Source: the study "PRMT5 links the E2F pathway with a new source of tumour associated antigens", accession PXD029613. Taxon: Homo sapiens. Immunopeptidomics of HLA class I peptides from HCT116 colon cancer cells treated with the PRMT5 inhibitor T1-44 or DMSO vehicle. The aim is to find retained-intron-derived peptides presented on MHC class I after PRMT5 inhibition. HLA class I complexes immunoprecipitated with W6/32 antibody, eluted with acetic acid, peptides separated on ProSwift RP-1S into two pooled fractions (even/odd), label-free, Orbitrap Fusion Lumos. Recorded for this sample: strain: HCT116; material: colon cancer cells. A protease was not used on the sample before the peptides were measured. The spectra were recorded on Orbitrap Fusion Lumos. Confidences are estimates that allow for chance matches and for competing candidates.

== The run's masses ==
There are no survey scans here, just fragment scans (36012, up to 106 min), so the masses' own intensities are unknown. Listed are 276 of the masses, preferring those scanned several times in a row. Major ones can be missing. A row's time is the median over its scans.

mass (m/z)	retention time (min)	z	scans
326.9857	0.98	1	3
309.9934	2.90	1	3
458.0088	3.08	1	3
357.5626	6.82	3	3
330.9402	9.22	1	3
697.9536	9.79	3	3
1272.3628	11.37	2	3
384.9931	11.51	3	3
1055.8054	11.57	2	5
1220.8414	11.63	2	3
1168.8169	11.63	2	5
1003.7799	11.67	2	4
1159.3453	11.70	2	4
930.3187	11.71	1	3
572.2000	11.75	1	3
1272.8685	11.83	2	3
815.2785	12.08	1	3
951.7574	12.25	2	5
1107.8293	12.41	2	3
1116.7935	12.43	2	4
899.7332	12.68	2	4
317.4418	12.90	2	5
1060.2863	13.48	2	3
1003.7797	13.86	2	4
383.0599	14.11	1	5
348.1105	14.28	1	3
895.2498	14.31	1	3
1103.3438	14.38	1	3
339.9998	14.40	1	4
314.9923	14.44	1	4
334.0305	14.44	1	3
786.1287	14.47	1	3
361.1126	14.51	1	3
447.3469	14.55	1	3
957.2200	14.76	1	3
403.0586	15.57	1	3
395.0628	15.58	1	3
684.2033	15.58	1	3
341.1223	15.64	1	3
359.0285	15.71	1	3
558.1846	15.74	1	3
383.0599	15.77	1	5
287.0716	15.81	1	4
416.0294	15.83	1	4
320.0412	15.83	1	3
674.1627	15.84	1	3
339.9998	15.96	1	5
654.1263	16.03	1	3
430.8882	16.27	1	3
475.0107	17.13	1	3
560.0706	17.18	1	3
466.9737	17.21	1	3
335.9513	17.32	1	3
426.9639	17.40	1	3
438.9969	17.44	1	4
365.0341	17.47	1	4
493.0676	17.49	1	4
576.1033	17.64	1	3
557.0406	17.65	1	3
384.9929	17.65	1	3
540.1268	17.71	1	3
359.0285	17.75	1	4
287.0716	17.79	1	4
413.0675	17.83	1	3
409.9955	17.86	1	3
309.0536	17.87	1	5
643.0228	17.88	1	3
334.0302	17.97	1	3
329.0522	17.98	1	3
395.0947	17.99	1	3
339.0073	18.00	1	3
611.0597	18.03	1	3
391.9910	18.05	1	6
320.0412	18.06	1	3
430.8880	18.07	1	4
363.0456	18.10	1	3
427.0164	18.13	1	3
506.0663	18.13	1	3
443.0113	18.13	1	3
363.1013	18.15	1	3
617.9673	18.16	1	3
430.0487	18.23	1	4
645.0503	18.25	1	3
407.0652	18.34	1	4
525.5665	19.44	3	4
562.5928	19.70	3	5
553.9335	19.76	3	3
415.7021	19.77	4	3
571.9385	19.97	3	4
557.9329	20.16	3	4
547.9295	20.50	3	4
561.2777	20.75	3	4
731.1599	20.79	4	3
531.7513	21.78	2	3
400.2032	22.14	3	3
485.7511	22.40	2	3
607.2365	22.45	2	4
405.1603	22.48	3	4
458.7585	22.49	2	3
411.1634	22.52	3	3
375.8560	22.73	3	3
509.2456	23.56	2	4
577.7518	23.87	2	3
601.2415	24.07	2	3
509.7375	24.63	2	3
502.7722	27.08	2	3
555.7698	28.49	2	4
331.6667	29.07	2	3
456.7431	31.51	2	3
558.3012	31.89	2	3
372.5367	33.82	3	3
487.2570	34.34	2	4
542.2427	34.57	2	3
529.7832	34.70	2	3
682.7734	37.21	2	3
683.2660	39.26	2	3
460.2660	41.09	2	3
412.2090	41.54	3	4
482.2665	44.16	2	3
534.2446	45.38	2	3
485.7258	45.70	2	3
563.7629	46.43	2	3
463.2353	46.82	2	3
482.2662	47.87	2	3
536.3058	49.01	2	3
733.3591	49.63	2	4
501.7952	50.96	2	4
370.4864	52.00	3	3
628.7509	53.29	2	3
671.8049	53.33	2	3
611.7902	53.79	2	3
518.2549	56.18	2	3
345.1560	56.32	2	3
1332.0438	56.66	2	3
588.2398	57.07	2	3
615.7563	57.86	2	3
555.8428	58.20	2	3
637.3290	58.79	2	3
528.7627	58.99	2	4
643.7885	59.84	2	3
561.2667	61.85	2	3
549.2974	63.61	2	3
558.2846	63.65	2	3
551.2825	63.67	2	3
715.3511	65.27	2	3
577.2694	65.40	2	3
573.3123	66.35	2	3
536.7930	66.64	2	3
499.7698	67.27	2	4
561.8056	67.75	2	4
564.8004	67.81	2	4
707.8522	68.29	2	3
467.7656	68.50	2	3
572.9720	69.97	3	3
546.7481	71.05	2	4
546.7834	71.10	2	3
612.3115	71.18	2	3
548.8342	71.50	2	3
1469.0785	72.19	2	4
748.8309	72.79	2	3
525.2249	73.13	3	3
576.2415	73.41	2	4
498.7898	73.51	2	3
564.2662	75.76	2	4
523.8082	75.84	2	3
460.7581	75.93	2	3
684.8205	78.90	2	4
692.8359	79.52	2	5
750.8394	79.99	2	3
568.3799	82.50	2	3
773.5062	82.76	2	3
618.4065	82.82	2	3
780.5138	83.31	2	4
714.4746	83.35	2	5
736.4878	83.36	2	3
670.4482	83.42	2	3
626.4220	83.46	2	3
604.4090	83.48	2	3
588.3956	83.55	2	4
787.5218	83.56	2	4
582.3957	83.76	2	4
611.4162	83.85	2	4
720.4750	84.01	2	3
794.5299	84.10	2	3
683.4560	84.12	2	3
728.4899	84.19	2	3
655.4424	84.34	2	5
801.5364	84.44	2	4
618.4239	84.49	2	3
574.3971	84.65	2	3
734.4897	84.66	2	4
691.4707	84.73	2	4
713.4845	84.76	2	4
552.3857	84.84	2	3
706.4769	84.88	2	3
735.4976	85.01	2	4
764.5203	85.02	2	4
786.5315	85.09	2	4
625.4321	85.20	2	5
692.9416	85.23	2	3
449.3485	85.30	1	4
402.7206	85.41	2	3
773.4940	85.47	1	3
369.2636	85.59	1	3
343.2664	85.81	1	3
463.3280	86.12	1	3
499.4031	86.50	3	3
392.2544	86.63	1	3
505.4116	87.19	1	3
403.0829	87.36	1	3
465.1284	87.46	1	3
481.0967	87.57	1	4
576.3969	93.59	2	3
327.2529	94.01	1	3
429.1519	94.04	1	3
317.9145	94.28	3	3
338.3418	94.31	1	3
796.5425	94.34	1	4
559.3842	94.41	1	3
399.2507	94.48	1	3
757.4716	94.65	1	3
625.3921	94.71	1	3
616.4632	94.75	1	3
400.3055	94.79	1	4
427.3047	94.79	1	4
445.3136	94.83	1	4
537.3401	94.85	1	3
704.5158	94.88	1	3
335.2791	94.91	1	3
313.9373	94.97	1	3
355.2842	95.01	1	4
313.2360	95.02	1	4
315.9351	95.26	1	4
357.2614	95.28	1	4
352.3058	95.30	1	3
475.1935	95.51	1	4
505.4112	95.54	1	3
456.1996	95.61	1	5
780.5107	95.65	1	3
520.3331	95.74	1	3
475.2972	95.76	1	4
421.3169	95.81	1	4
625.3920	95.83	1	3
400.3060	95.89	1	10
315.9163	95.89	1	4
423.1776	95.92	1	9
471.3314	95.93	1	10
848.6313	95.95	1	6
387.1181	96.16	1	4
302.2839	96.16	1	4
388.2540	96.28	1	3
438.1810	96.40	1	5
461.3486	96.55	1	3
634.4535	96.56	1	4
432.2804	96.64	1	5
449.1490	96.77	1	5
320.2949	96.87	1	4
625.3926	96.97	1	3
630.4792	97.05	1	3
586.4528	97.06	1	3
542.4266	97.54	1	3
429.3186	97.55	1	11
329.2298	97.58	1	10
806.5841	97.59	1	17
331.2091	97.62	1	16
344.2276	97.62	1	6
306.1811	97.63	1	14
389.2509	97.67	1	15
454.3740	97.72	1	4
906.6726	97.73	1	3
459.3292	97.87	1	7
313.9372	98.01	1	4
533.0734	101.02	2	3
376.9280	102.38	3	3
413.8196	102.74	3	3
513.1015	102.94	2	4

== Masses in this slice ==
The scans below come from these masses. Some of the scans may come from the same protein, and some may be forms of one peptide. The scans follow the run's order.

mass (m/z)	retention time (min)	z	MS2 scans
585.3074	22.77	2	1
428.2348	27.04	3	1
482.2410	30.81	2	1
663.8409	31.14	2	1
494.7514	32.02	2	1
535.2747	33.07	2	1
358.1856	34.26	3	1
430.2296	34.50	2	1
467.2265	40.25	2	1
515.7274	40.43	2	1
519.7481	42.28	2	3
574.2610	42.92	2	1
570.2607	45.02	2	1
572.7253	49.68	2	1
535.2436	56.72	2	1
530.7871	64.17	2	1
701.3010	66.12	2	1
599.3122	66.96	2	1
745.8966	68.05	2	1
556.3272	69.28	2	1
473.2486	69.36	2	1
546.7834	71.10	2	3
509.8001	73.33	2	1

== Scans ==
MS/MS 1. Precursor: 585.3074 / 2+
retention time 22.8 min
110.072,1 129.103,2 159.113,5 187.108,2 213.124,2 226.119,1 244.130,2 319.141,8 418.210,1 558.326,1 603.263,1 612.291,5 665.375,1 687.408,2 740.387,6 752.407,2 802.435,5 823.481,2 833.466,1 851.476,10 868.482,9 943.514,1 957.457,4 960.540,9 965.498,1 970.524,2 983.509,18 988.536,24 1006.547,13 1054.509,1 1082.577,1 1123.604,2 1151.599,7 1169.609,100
Ranking:
  SVDKKGHVHY - 99%
Peak identities: 110.072 is imm(H) | 159.113 is a2 | 187.108 is b2 | 319.141 is y2 | 418.210 is y3 | 558.326 is b5 | 612.291 is y5 | 740.387 is y6 | 752.407 is b7 | 823.481 is a8 | 833.466 is b8-H2O | 851.476 is b8 | 868.482 is y7 | 960.540 is a9 | 965.498 is y8-H2O | 970.524 is b9-H2O | 983.509 is y8 | 988.536 is b9 | 1082.577 is y9 | 1169.609 is prec

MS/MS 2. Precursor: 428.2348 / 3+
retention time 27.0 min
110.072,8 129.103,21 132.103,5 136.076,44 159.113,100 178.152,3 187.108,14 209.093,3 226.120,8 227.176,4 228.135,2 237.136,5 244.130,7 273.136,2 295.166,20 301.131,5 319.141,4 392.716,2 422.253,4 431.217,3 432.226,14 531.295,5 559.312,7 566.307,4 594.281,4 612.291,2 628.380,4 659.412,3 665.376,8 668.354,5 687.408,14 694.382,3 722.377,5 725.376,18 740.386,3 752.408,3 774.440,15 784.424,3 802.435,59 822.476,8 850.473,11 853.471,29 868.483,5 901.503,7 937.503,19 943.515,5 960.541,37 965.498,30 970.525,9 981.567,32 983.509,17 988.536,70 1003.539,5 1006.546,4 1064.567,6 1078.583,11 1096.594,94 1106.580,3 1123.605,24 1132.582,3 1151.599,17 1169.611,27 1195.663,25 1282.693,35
Relative to scan 1, this peptide measures about 113.08 Da heavier. The peaks in common include scan 1's b2, b7 and b9. Moved by the same mass: that scan's y2 to 432.226 (y3 here), y3 to 531.295 (y4 here), y5 to 725.376 (y6 here), y6 to 853.471 (y7 here), y7 to 981.567 (y8 here).
Ranking:
  SVDKKGHVHYL - 99%
Peak identities: 110.072 is imm(H) | 132.103 is y1 | 136.076 is imm(Y) | 159.113 is a2 | 187.108 is b2 | 237.136 is int HV | 244.130 is int DK | 273.136 is int HY-CO | 295.166 is y2 | 301.131 is int HY | 422.253 is int KGHV | 431.217 is int GHVH | 432.226 is y3 | 531.295 is y4 | 668.354 is y5 | 725.376 is y6 | 752.408 is b7 | 853.471 is y7 | 960.541 is a9 | 970.525 is b9-H2O | 981.567 is y8 | 988.536 is b9 | 1078.583 is y9-H2O | 1096.594 is y9 | 1123.605 is a10 | 1151.599 is b10 | 1195.663 is y10 | 1282.693 is prec

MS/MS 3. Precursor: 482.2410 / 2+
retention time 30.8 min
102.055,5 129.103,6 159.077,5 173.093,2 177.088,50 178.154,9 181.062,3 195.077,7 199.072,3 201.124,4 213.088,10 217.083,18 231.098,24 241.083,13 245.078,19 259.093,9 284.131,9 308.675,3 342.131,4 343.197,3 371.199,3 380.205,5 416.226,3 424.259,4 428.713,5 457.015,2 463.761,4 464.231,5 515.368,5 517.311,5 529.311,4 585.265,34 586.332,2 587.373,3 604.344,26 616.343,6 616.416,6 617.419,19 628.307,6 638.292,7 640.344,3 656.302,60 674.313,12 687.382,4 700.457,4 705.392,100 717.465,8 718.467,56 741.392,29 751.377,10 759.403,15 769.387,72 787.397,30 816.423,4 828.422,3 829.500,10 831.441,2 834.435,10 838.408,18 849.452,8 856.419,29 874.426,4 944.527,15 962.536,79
Ranking:
  EETSRALSA - 99%
Peak identities: 102.055 is a1 | 159.077 is y2-H2O | 177.088 is y2 | 201.124 is int LS | 231.098 is a2 | 241.083 is b2-H2O | 259.093 is b2 | 342.131 is b3-H2O | 343.197 is y4-H2O | 416.226 is int TSRA | 428.713 is b8-H2O++ | 517.311 is y5 | 585.265 is b5-H2O | 586.332 is y6-H2O | 604.344 is y6 | 656.302 is b6-H2O | 674.313 is b6 | 687.382 is y7-H2O | 705.392 is y7 | 759.403 is a7 | 769.387 is b7-H2O | 787.397 is b7 | 816.423 is y8-H2O | 834.435 is y8 | 856.419 is b8-H2O | 874.426 is b8

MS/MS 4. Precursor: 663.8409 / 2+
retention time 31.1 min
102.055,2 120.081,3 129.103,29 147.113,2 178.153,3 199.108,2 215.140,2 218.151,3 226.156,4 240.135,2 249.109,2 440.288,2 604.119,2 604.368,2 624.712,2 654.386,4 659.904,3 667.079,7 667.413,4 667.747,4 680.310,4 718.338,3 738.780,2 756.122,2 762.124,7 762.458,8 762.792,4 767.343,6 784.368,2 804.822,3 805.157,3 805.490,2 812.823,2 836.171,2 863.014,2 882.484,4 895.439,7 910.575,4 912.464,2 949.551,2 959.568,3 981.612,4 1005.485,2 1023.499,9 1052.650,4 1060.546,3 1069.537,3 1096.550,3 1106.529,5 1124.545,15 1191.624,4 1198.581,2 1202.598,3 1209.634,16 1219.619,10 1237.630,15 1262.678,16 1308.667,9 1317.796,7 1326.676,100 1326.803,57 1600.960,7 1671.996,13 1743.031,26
Ranking:
  KEM(+15.99)QFSKQTIA - 99%
Peak identities: 102.055 is imm(E) | 120.081 is imm(F) | 240.135 is b2-H2O | 680.310 is b5 | 767.343 is b6 | 895.439 is b7 | 1005.485 is b8-H2O | 1023.499 is b8 | 1060.546 is b9-CH4SO | 1069.537 is y9 | 1096.550 is a9 | 1106.529 is b9-H2O | 1124.545 is b9 | 1198.581 is y10 | 1209.634 is a10 | 1219.619 is b10-H2O | 1237.630 is b10 | 1326.676 is prec

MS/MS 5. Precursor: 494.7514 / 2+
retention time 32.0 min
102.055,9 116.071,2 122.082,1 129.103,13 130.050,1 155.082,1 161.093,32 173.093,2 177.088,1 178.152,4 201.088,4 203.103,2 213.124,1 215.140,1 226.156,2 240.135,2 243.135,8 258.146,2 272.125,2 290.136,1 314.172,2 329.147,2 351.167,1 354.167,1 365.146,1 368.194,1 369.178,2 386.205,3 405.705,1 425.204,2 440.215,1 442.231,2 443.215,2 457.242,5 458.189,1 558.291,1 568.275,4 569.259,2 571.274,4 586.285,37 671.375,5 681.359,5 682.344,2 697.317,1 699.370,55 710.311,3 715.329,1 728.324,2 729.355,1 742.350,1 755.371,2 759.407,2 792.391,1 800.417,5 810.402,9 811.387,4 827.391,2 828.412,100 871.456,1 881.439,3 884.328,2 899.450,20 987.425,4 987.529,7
Ranking:
  KEQAELEAA - 99%
Peak identities: 102.055 is imm(E) | 161.093 is y2 | 173.093 is int AE-CO | 201.088 is int AE | 215.140 is int EL-CO | 240.135 is b2-H2O | 243.135 is int EL | 258.146 is b2 | 272.125 is y3-H2O | 290.136 is y3 | 314.172 is int AEL | 329.147 is int EQA | 368.194 is b3-H2O | 369.178 is b3-NH3 | 386.205 is b3 | 405.705 is b7-H2O++ | 440.215 is b4-NH3 | 442.231 is int QAEL | 443.215 is int AELE | 457.242 is b4 | 458.189 is int EQAE | 558.291 is a5 | 568.275 is b5-H2O | 569.259 is b5-NH3 | 586.285 is b5 | 671.375 is a6 | 681.359 is b6-H2O | 682.344 is b6-NH3 | 699.370 is b6 | 800.417 is a7 | 810.402 is b7-H2O | 811.387 is b7-NH3 | 828.412 is b7 | 871.456 is a8 | 881.439 is b8-H2O | 899.450 is b8

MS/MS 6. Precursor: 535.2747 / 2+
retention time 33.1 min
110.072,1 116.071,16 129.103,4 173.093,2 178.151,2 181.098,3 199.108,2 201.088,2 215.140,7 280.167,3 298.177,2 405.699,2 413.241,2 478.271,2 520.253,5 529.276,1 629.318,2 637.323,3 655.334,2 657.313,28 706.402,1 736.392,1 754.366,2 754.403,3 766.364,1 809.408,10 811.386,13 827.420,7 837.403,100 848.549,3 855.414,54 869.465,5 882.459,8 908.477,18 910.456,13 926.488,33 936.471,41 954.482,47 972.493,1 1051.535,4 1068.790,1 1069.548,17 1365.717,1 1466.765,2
Ranking:
  AEYRHPTVP - 99%
Peak identities: 110.072 is imm(H) | 116.071 is y1 | 173.093 is a2 | 181.098 is int PT-H2O | 199.108 is int PT | 201.088 is b2 | 215.140 is y2 | 298.177 is y3-H2O | 413.241 is y4 | 520.253 is b4 | 629.318 is a5 | 657.313 is b5 | 706.402 is y6 | 754.366 is b6 | 827.420 is a7 | 837.403 is b7-H2O | 855.414 is b7 | 869.465 is y7 | 926.488 is a8 | 936.471 is b8-H2O | 954.482 is b8 | 1069.548 is prec

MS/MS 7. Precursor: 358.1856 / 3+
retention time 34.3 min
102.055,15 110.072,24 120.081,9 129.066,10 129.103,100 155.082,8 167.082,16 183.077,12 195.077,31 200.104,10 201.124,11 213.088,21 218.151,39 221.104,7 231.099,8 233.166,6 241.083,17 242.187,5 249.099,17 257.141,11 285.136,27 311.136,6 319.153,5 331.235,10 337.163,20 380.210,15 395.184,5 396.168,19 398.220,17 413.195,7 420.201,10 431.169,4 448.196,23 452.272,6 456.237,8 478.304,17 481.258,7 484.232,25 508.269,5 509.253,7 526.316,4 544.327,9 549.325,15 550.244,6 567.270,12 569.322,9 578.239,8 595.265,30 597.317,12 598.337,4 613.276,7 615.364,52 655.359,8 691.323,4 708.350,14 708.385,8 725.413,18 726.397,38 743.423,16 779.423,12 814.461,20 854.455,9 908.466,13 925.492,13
Ranking:
  EEAQHFIKA - 99%
Peak identities: 102.055 is a1 | 110.072 is imm(H) | 120.081 is imm(F) | 201.124 is y2-NH3 | 218.151 is y2 | 231.099 is a2 | 241.083 is b2-H2O | 331.235 is y3 | 337.163 is int AQH | 398.220 is int HFI | 413.195 is int QHF | 478.304 is y4 | 484.232 is int AQHF | 526.316 is int HFIK | 598.337 is y5-NH3 | 615.364 is y5 | 726.397 is y6-NH3 | 743.423 is y6 | 814.461 is y7 | 925.492 is y8-H2O

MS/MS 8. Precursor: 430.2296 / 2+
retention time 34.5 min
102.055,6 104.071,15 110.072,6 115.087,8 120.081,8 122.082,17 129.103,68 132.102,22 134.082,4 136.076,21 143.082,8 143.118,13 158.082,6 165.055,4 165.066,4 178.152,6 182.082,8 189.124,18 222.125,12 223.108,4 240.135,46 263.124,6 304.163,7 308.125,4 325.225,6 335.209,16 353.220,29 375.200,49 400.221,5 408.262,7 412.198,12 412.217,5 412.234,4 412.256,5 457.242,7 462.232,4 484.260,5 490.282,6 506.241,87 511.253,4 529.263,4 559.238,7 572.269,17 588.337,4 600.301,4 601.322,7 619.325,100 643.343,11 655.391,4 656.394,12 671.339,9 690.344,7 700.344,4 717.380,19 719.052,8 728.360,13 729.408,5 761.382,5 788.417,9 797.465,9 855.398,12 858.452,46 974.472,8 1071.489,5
Ranking:
  AAEKGDVGL - 99%
Peak identities: 102.055 is imm(E) | 115.087 is a2 | 132.102 is y1 | 143.082 is b2 | 189.124 is y2 | 400.221 is b4 | 457.242 is b5 | 572.269 is b6 | 588.337 is y6 | 643.343 is a7 | 671.339 is b7 | 717.380 is y7 | 728.360 is b8 | 788.417 is y8

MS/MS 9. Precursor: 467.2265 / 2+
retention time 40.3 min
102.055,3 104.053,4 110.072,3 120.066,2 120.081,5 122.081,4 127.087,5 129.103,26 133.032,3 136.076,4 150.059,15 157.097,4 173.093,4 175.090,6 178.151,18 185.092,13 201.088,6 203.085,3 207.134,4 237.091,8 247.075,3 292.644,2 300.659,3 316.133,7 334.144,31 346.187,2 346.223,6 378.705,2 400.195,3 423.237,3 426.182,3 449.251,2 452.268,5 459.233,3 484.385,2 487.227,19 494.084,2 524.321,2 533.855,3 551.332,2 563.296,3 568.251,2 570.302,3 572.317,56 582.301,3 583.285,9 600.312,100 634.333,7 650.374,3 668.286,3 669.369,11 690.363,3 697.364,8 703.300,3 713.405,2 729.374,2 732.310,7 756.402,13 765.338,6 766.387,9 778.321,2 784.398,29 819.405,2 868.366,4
Ranking:
  NERSIPSM - 99%
Peak identities: 102.055 is imm(E) | 104.053 is imm(M) | 150.059 is y1 | 157.097 is int PS-CO | 185.092 is int PS | 237.091 is y2 | 300.659 is b5++ | 316.133 is y3-H2O | 334.144 is y3 | 400.195 is b3 | 459.233 is a4 | 487.227 is b4 | 572.317 is a5 | 582.301 is b5-H2O | 583.285 is b5-NH3 | 600.312 is b5 | 669.369 is a6 | 690.363 is y6 | 697.364 is b6 | 756.402 is a7 | 766.387 is b7-H2O | 784.398 is b7 | 819.405 is y7

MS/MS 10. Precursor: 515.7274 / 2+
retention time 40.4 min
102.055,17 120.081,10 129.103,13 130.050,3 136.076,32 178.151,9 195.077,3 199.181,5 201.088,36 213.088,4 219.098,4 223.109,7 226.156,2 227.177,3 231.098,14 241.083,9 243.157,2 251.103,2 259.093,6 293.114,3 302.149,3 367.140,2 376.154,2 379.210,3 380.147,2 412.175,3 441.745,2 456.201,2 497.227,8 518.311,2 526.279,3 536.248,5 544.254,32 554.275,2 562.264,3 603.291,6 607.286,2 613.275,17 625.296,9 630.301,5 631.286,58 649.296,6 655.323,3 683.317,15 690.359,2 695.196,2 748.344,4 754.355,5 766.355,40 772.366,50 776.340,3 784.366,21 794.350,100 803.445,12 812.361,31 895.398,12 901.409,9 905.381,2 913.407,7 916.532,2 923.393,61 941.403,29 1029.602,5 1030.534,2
Ranking:
  EEFRSYEA - 99%
Peak identities: 102.055 is a1 | 120.081 is imm(F) | 136.076 is imm(Y) | 201.088 is y2-H2O | 219.098 is y2 | 223.109 is int SY-CO | 231.098 is a2 | 241.083 is b2-H2O | 251.103 is int SY | 259.093 is b2 | 293.114 is int YE | 380.147 is int SYE | 536.248 is int RSYE | 544.254 is b4-H2O | 554.275 is int FRSY | 562.264 is b4 | 607.286 is y5-H2O | 625.296 is y5 | 631.286 is b5-H2O | 649.296 is b5 | 754.355 is y6-H2O | 772.366 is y6 | 784.366 is a6 | 794.350 is b6-H2O | 812.361 is b6 | 901.409 is y7 | 913.407 is a7 | 923.393 is b7-H2O | 941.403 is b7

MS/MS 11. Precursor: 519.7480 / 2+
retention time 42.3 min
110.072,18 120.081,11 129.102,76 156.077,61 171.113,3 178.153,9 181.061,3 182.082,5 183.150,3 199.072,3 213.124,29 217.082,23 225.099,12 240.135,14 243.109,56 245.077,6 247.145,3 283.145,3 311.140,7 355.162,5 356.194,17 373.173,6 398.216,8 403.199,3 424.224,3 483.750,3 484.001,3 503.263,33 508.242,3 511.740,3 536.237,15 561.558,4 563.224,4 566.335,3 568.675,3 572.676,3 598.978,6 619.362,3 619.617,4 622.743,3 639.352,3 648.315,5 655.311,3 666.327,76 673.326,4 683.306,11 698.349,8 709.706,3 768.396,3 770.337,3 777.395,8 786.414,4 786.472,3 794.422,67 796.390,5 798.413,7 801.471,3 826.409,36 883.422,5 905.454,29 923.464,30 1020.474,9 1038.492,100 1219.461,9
Ranking:
  DEKYFISH - 99%
Peak identities: 110.072 is imm(H) | 120.081 is imm(F) | 156.077 is y1 | 217.082 is a2 | 225.099 is y2-H2O | 243.109 is y2 | 245.077 is b2 | 283.145 is int YF-CO | 311.140 is int YF | 355.162 is b3-H2O | 356.194 is y3 | 373.173 is b3 | 424.224 is int YFI | 503.263 is y4 | 508.242 is a4 | 536.237 is b4 | 648.315 is y5-H2O | 655.311 is a5 | 666.327 is y5 | 683.306 is b5 | 768.396 is a6 | 777.395 is y6-NH3 | 794.422 is y6 | 796.390 is b6 | 883.422 is b7 | 905.454 is y7-H2O | 923.464 is y7 | 1038.492 is prec

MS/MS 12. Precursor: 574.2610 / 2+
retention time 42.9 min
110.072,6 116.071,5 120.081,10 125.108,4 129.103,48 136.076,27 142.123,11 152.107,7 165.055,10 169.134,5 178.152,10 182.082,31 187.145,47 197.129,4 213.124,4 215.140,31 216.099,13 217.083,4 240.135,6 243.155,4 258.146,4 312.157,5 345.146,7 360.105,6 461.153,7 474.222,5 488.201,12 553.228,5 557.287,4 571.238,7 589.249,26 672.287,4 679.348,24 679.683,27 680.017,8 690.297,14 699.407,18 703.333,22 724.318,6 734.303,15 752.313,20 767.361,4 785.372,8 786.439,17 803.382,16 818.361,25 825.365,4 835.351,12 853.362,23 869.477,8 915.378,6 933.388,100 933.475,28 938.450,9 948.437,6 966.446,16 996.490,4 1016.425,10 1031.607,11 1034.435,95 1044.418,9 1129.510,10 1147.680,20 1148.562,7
Ranking:
  LTDDEKTYY - 99%
Peak identities: 136.076 is imm(Y) | 182.082 is y1 | 187.145 is a2 | 197.129 is b2-H2O | 215.140 is b2 | 217.083 is int TD | 240.135 is int EK-H2O | 258.146 is int EK | 312.157 is b3-H2O | 345.146 is y2 | 360.105 is int DDE | 461.153 is int TDDE | 474.222 is int DEKT | 488.201 is int DDEK | 703.333 is y5 | 785.372 is b7-H2O | 803.382 is b7 | 818.361 is y6 | 915.378 is y7-H2O | 933.388 is y7 | 938.450 is a8 | 948.437 is b8-H2O | 966.446 is b8 | 1016.425 is y8-H2O | 1034.435 is y8

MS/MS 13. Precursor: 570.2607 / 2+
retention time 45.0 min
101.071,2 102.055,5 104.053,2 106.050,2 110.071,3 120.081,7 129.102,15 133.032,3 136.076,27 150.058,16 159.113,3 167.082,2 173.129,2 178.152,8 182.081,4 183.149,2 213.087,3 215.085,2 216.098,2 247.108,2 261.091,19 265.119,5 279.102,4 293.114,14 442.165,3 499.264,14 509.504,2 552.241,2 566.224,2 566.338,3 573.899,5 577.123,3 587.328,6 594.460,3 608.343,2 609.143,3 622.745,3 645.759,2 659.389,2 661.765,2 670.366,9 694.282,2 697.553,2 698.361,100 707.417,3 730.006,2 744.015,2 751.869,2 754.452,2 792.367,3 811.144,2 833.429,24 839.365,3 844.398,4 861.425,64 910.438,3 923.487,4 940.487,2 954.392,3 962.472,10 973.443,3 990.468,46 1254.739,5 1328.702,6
Ranking:
  RNLDAQYEM - 95%
Peak identities: 101.071 is imm(Q) | 102.055 is imm(E) | 104.053 is imm(M) | 136.076 is imm(Y) | 150.058 is y1 | 261.091 is y2-H2O | 265.119 is int YE-CO | 279.102 is y2 | 293.114 is int YE | 442.165 is y3 | 499.264 is b4 | 670.366 is a6 | 698.361 is b6 | 833.429 is a7 | 844.398 is b7-NH3 | 861.425 is b7 | 962.472 is a8 | 973.443 is b8-NH3 | 990.468 is b8

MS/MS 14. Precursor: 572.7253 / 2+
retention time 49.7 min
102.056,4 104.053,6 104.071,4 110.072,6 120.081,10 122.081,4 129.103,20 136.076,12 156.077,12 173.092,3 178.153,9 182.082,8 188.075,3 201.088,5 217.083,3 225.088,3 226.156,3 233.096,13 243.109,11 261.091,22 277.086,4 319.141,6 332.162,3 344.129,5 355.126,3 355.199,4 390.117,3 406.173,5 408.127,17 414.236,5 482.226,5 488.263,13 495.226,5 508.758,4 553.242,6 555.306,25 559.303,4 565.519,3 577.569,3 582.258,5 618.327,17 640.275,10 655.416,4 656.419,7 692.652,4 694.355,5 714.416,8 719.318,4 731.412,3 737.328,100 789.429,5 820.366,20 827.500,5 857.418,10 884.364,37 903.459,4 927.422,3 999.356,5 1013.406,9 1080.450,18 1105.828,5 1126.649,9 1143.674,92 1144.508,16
Ranking:
  MEM(+15.99)PSFYSH - 99%
Peak identities: 102.056 is imm(E) | 104.053 is imm(M) | 110.072 is imm(H) | 120.081 is imm(F) | 136.076 is imm(Y) | 156.077 is y1 | 233.096 is a2 | 243.109 is y2 | 261.091 is b2 | 277.086 is int EM(+15.99) | 332.162 is int PSF | 344.129 is b3-CH4SO | 390.117 is b3-H2O | 406.173 is y3 | 408.127 is b3 | 495.226 is int PSFY | 553.242 is y4 | 582.258 is int PSFYS | 640.275 is y5 | 719.318 is y6-H2O | 737.328 is y6 | 820.366 is y7-CH4SO | 884.364 is y7 | 1013.406 is y8

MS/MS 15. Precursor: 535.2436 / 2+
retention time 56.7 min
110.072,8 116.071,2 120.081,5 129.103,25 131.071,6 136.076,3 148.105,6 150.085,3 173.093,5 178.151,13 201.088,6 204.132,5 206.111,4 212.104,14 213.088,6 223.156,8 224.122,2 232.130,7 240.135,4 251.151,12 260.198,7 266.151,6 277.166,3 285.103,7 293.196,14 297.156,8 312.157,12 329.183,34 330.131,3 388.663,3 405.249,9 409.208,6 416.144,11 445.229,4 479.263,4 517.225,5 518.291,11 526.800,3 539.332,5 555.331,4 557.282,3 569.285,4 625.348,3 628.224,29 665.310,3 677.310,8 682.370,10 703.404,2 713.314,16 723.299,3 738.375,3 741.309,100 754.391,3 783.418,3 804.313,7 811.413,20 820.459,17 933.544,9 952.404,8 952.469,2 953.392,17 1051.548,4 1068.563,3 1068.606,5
Ranking:
  HM(+15.99)MPDLPNV - 95%
Peak identities: 110.072 is imm(H) | 232.130 is y2 | 285.103 is b2 | 312.157 is y3-NH3 | 329.183 is y3 | 416.144 is b3 | 628.224 is b5 | 677.310 is b6-CH4SO | 713.314 is a6 | 723.299 is b6-H2O | 741.309 is b6 | 952.404 is b8
Further peaks fit a co-eluting peptide: HLFGNLEKL (2+, m/z 535.80): 251.151 is b2 | 260.198 is y2 | 569.285 is b5 | 682.370 is b6 | 811.413 is b7 | 820.459 is y7 | 933.544 is y8

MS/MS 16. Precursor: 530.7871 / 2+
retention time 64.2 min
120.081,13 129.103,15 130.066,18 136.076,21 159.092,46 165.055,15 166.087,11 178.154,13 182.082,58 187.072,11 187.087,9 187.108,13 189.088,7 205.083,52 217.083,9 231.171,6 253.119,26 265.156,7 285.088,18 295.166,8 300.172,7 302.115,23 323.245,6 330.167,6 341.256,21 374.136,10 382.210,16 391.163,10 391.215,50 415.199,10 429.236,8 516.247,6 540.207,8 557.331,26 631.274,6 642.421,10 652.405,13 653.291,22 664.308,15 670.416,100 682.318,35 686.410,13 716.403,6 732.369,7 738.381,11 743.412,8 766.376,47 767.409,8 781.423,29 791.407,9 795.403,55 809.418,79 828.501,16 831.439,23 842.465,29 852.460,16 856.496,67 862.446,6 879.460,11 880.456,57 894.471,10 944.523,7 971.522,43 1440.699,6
Ranking:
  KLVSELWDA - 99%
Peak identities: 159.092 is imm(W) | 187.072 is y2-H2O | 205.083 is y2 | 323.245 is b3-H2O | 330.167 is int SEL | 341.256 is b3 | 391.163 is y3 | 415.199 is int LWD | 429.236 is int LVSE | 516.247 is int SELW | 557.331 is b5 | 642.421 is a6 | 652.405 is b6-H2O | 670.416 is b6 | 828.501 is a7 | 856.496 is b7 | 971.522 is b8

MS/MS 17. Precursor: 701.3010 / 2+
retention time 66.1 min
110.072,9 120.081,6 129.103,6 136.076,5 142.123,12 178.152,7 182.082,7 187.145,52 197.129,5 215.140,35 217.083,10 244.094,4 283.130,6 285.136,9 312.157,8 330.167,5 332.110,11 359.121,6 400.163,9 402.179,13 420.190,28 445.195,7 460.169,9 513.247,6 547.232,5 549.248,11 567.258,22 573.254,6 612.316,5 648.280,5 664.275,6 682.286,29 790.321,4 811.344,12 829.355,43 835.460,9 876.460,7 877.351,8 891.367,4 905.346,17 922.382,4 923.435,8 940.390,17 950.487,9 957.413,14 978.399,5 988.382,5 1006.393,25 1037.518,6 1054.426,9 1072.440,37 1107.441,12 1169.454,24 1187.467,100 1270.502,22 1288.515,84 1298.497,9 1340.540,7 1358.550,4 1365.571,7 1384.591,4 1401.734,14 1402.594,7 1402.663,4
Ranking:
  ITDDQFDFHTY - 99%
Peak identities: 110.072 is imm(H) | 120.081 is imm(F) | 136.076 is imm(Y) | 182.082 is y1 | 187.145 is a2 | 197.129 is b2-H2O | 215.140 is b2 | 217.083 is int TD | 244.094 is int DQ | 283.130 is y2 | 285.136 is int FH | 312.157 is b3-H2O | 330.167 is b3 | 332.110 is int TDD | 359.121 is int DDQ | 400.163 is int DFH | 402.179 is y3-H2O | 420.190 is y3 | 445.195 is b4 | 460.169 is int TDDQ | 547.232 is int FDFH | 549.248 is y4-H2O | 567.258 is y4 | 573.254 is b5 | 664.275 is y5-H2O | 682.286 is y5 | 811.344 is y6-H2O | 829.355 is y6 | 940.390 is y7-NH3 | 957.413 is y7 | 1054.426 is y8-H2O | 1072.440 is y8 | 1169.454 is y9-H2O | 1187.467 is y9 | 1270.502 is y10-H2O | 1288.515 is y10

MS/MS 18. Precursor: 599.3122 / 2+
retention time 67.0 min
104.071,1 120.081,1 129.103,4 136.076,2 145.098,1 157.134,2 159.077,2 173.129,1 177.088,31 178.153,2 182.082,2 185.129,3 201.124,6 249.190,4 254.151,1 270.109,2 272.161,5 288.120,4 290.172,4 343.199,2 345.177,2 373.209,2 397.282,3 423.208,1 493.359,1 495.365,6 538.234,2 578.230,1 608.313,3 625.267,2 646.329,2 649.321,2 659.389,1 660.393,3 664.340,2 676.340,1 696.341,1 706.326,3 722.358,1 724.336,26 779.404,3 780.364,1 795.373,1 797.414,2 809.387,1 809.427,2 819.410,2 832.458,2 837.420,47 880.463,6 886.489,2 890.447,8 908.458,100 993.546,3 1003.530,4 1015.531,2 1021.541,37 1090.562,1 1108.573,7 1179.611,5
Ranking:
  KMYDSVLALSA - 99%
Peak identities: 136.076 is imm(Y) | 157.134 is int LA-CO | 159.077 is y2-H2O | 173.129 is int LS-CO | 177.088 is y2 | 185.129 is int LA | 201.124 is int LS | 272.161 is y3-H2O | 290.172 is y3 | 343.199 is y4-H2O | 397.282 is int VLAL | 423.208 is b3 | 538.234 is b4 | 625.267 is b5 | 660.393 is y7 | 696.341 is a6 | 706.326 is b6-H2O | 724.336 is b6 | 809.427 is a7 | 819.410 is b7-H2O | 837.420 is b7 | 880.463 is a8 | 890.447 is b8-H2O | 908.458 is b8 | 993.546 is a9 | 1003.530 is b9-H2O | 1021.541 is b9 | 1090.562 is b10-H2O | 1108.573 is b10

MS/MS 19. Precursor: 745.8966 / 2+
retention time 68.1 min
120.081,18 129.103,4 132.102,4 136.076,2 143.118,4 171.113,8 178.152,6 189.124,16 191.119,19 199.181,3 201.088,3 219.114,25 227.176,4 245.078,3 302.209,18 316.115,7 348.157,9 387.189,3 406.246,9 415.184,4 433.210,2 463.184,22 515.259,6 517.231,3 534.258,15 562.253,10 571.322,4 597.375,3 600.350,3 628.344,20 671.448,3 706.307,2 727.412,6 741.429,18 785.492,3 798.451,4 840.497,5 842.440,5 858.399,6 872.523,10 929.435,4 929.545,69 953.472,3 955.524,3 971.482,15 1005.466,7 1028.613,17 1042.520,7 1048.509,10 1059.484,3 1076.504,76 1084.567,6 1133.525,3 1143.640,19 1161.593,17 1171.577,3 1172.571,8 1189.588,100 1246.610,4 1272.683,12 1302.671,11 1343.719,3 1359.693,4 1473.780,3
Ranking: no reliable match

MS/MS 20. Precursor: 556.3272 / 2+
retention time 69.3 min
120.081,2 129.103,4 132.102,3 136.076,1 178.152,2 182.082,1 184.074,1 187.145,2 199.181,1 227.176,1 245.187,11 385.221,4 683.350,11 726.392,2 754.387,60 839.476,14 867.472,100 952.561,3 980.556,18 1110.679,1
Ranking:
  RLDPSGGALLL - 99%
Peak identities: 132.102 is y1 | 227.176 is y2-H2O | 245.187 is y2 | 385.221 is b3 | 683.350 is b7 | 726.392 is a8 | 754.387 is b8 | 839.476 is a9 | 867.472 is b9 | 952.561 is a10 | 980.556 is b10

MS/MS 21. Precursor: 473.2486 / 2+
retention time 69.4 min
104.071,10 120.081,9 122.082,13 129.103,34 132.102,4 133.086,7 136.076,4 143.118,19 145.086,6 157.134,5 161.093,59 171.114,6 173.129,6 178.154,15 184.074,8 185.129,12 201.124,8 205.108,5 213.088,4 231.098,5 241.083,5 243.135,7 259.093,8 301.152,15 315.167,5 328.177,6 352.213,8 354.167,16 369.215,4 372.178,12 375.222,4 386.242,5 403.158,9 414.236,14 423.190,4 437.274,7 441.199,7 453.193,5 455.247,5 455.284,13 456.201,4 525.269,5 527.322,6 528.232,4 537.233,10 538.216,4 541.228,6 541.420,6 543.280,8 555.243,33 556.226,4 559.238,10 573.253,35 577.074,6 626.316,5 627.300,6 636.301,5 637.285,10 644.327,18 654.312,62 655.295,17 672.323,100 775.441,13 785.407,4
Ranking:
  EELSNVLAA - 99%
Peak identities: 157.134 is int LA-CO | 161.093 is y2 | 173.129 is int LS-CO | 185.129 is int LA | 201.124 is int LS | 231.098 is a2 | 241.083 is b2-H2O | 243.135 is int EL | 259.093 is b2 | 301.152 is int SNV | 315.167 is int LSN | 354.167 is b3-H2O | 372.178 is b3 | 414.236 is int LSNV | 441.199 is b4-H2O | 555.243 is b5-H2O | 556.226 is b5-NH3 | 573.253 is b5 | 644.327 is a6 | 654.312 is b6-H2O | 655.295 is b6-NH3 | 672.323 is b6 | 785.407 is b7

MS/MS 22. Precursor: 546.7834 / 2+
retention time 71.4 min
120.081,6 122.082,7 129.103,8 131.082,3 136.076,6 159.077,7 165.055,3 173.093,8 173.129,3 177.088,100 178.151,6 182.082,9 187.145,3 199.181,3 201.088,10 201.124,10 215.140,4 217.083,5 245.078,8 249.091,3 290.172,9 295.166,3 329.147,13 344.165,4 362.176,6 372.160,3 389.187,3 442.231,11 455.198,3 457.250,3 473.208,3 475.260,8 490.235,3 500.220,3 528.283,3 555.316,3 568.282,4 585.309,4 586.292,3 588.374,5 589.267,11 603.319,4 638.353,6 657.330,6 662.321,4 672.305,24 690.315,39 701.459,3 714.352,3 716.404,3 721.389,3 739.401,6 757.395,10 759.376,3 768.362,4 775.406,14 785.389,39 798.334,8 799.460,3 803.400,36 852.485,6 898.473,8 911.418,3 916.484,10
Ranking:
  AEQLM(+15.99)TLISA - 99%
Peak identities: 159.077 is y2-H2O | 173.093 is a2 | 173.129 is int IS-CO | 177.088 is y2 | 187.145 is int TL-CO | 201.088 is b2 | 201.124 is int IS | 215.140 is int TL | 249.091 is int M(+15.99)T | 290.172 is y3 | 329.147 is b3 | 344.165 is int LM(+15.99)T-H2O | 362.176 is int LM(+15.99)T | 389.187 is int QLM(+15.99) | 442.231 is b4 | 475.260 is int LM(+15.99)TL | 490.235 is int QLM(+15.99)T | 589.267 is b5 | 662.321 is a6 | 672.305 is b6-H2O | 690.315 is b6 | 739.401 is b7-CH4SO | 775.406 is a7 | 785.389 is b7-H2O | 803.400 is b7 | 852.485 is b8-CH4SO | 898.473 is b8-H2O | 916.484 is b8

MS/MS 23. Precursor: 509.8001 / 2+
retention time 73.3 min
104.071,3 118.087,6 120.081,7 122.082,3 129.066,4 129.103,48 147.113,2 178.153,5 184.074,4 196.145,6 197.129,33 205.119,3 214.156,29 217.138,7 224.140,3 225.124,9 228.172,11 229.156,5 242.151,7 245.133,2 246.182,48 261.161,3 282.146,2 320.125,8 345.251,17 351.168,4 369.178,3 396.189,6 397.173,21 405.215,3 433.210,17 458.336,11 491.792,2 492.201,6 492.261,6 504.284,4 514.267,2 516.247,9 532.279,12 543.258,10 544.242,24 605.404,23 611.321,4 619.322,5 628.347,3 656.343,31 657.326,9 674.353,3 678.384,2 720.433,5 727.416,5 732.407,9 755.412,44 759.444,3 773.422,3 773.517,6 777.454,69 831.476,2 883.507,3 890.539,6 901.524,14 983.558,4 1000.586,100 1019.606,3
Ranking:
  QIGDFLVKV - 99%
Peak identities: 118.087 is y1 | 120.081 is imm(F) | 214.156 is a2 | 224.140 is b2-H2O | 225.124 is b2-NH3 | 228.172 is y2-H2O | 229.156 is y2-NH3 | 242.151 is b2 | 246.182 is y2 | 261.161 is int FL | 282.146 is b3-NH3 | 320.125 is int GDF | 345.251 is y3 | 396.189 is b4-H2O | 397.173 is b4-NH3 | 433.210 is int IGDF | 458.336 is y4 | 543.258 is b5-H2O | 544.242 is b5-NH3 | 605.404 is y5 | 656.343 is b6-H2O | 657.326 is b6-NH3 | 674.353 is b6 | 720.433 is y6 | 755.412 is b7-H2O | 759.444 is y7-H2O | 773.422 is b7 | 777.454 is y7 | 883.507 is b8-H2O | 890.539 is y8 | 901.524 is b8

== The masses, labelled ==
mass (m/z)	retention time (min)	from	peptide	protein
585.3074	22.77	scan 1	SVDKKGHVHY	CHD4
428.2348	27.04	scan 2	SVDKKGHVHYL	CHD4
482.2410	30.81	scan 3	EETSRALSA	PLEC
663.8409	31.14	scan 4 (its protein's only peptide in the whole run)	KEM(+15.99)QFSKQTIA	CENPS (rests on one peptide)
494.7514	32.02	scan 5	KEQAELEAA	PLEC
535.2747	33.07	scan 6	AEYRHPTVP	ASPM
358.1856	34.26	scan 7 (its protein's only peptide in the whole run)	EEAQHFIKA	TEPSIN (rests on one peptide)
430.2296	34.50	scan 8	AAEKGDVGL	LIG1
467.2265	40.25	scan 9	NERSIPSM	TOP2A
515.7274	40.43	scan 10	EEFRSYEA	RC3H2
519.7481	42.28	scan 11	DEKYFISH	RRM2B
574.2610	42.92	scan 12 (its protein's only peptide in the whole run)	LTDDEKTYY	ENOPH1 (rests on one peptide)
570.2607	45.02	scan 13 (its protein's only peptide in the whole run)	RNLDAQYEM	RSRC2 (rests on one peptide)
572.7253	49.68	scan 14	MEM(+15.99)PSFYSH	ADAR
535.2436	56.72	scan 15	HM(+15.99)MPDLPNV	ELP3
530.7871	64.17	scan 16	KLVSELWDA	HARS1
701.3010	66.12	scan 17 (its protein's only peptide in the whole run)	ITDDQFDFHTY	NAA15 (or a close relative) (rests on one peptide)
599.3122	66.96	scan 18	KMYDSVLALSA	CLDN7
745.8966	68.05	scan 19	unknown	-
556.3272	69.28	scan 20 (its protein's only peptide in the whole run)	RLDPSGGALLL	CYP2U1 (rests on one peptide)
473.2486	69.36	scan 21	EELSNVLAA	RPL36
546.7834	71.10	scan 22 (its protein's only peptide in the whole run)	AEQLM(+15.99)TLISA	OGA (rests on one peptide)
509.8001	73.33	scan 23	QIGDFLVKV	HARS1

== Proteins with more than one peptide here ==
- Scans 1 and 2: 2 peptides of Chromodomain-helicase-DNA-binding protein 4 (CHD4, Q14839). These scans cover residues 631-641 of its 1912 residues.
- Scans 3 and 5: 2 peptides of Plectin (PLEC, Q15149). These scans cover residues 2099-2107 and 3302-3310 of its 4684 residues.
- Scans 16 and 23: 2 peptides of Histidine--tRNA ligase, cytoplasmic (HARS1, P12081). These scans cover residues 203-211 and 426-434 of its 509 residues.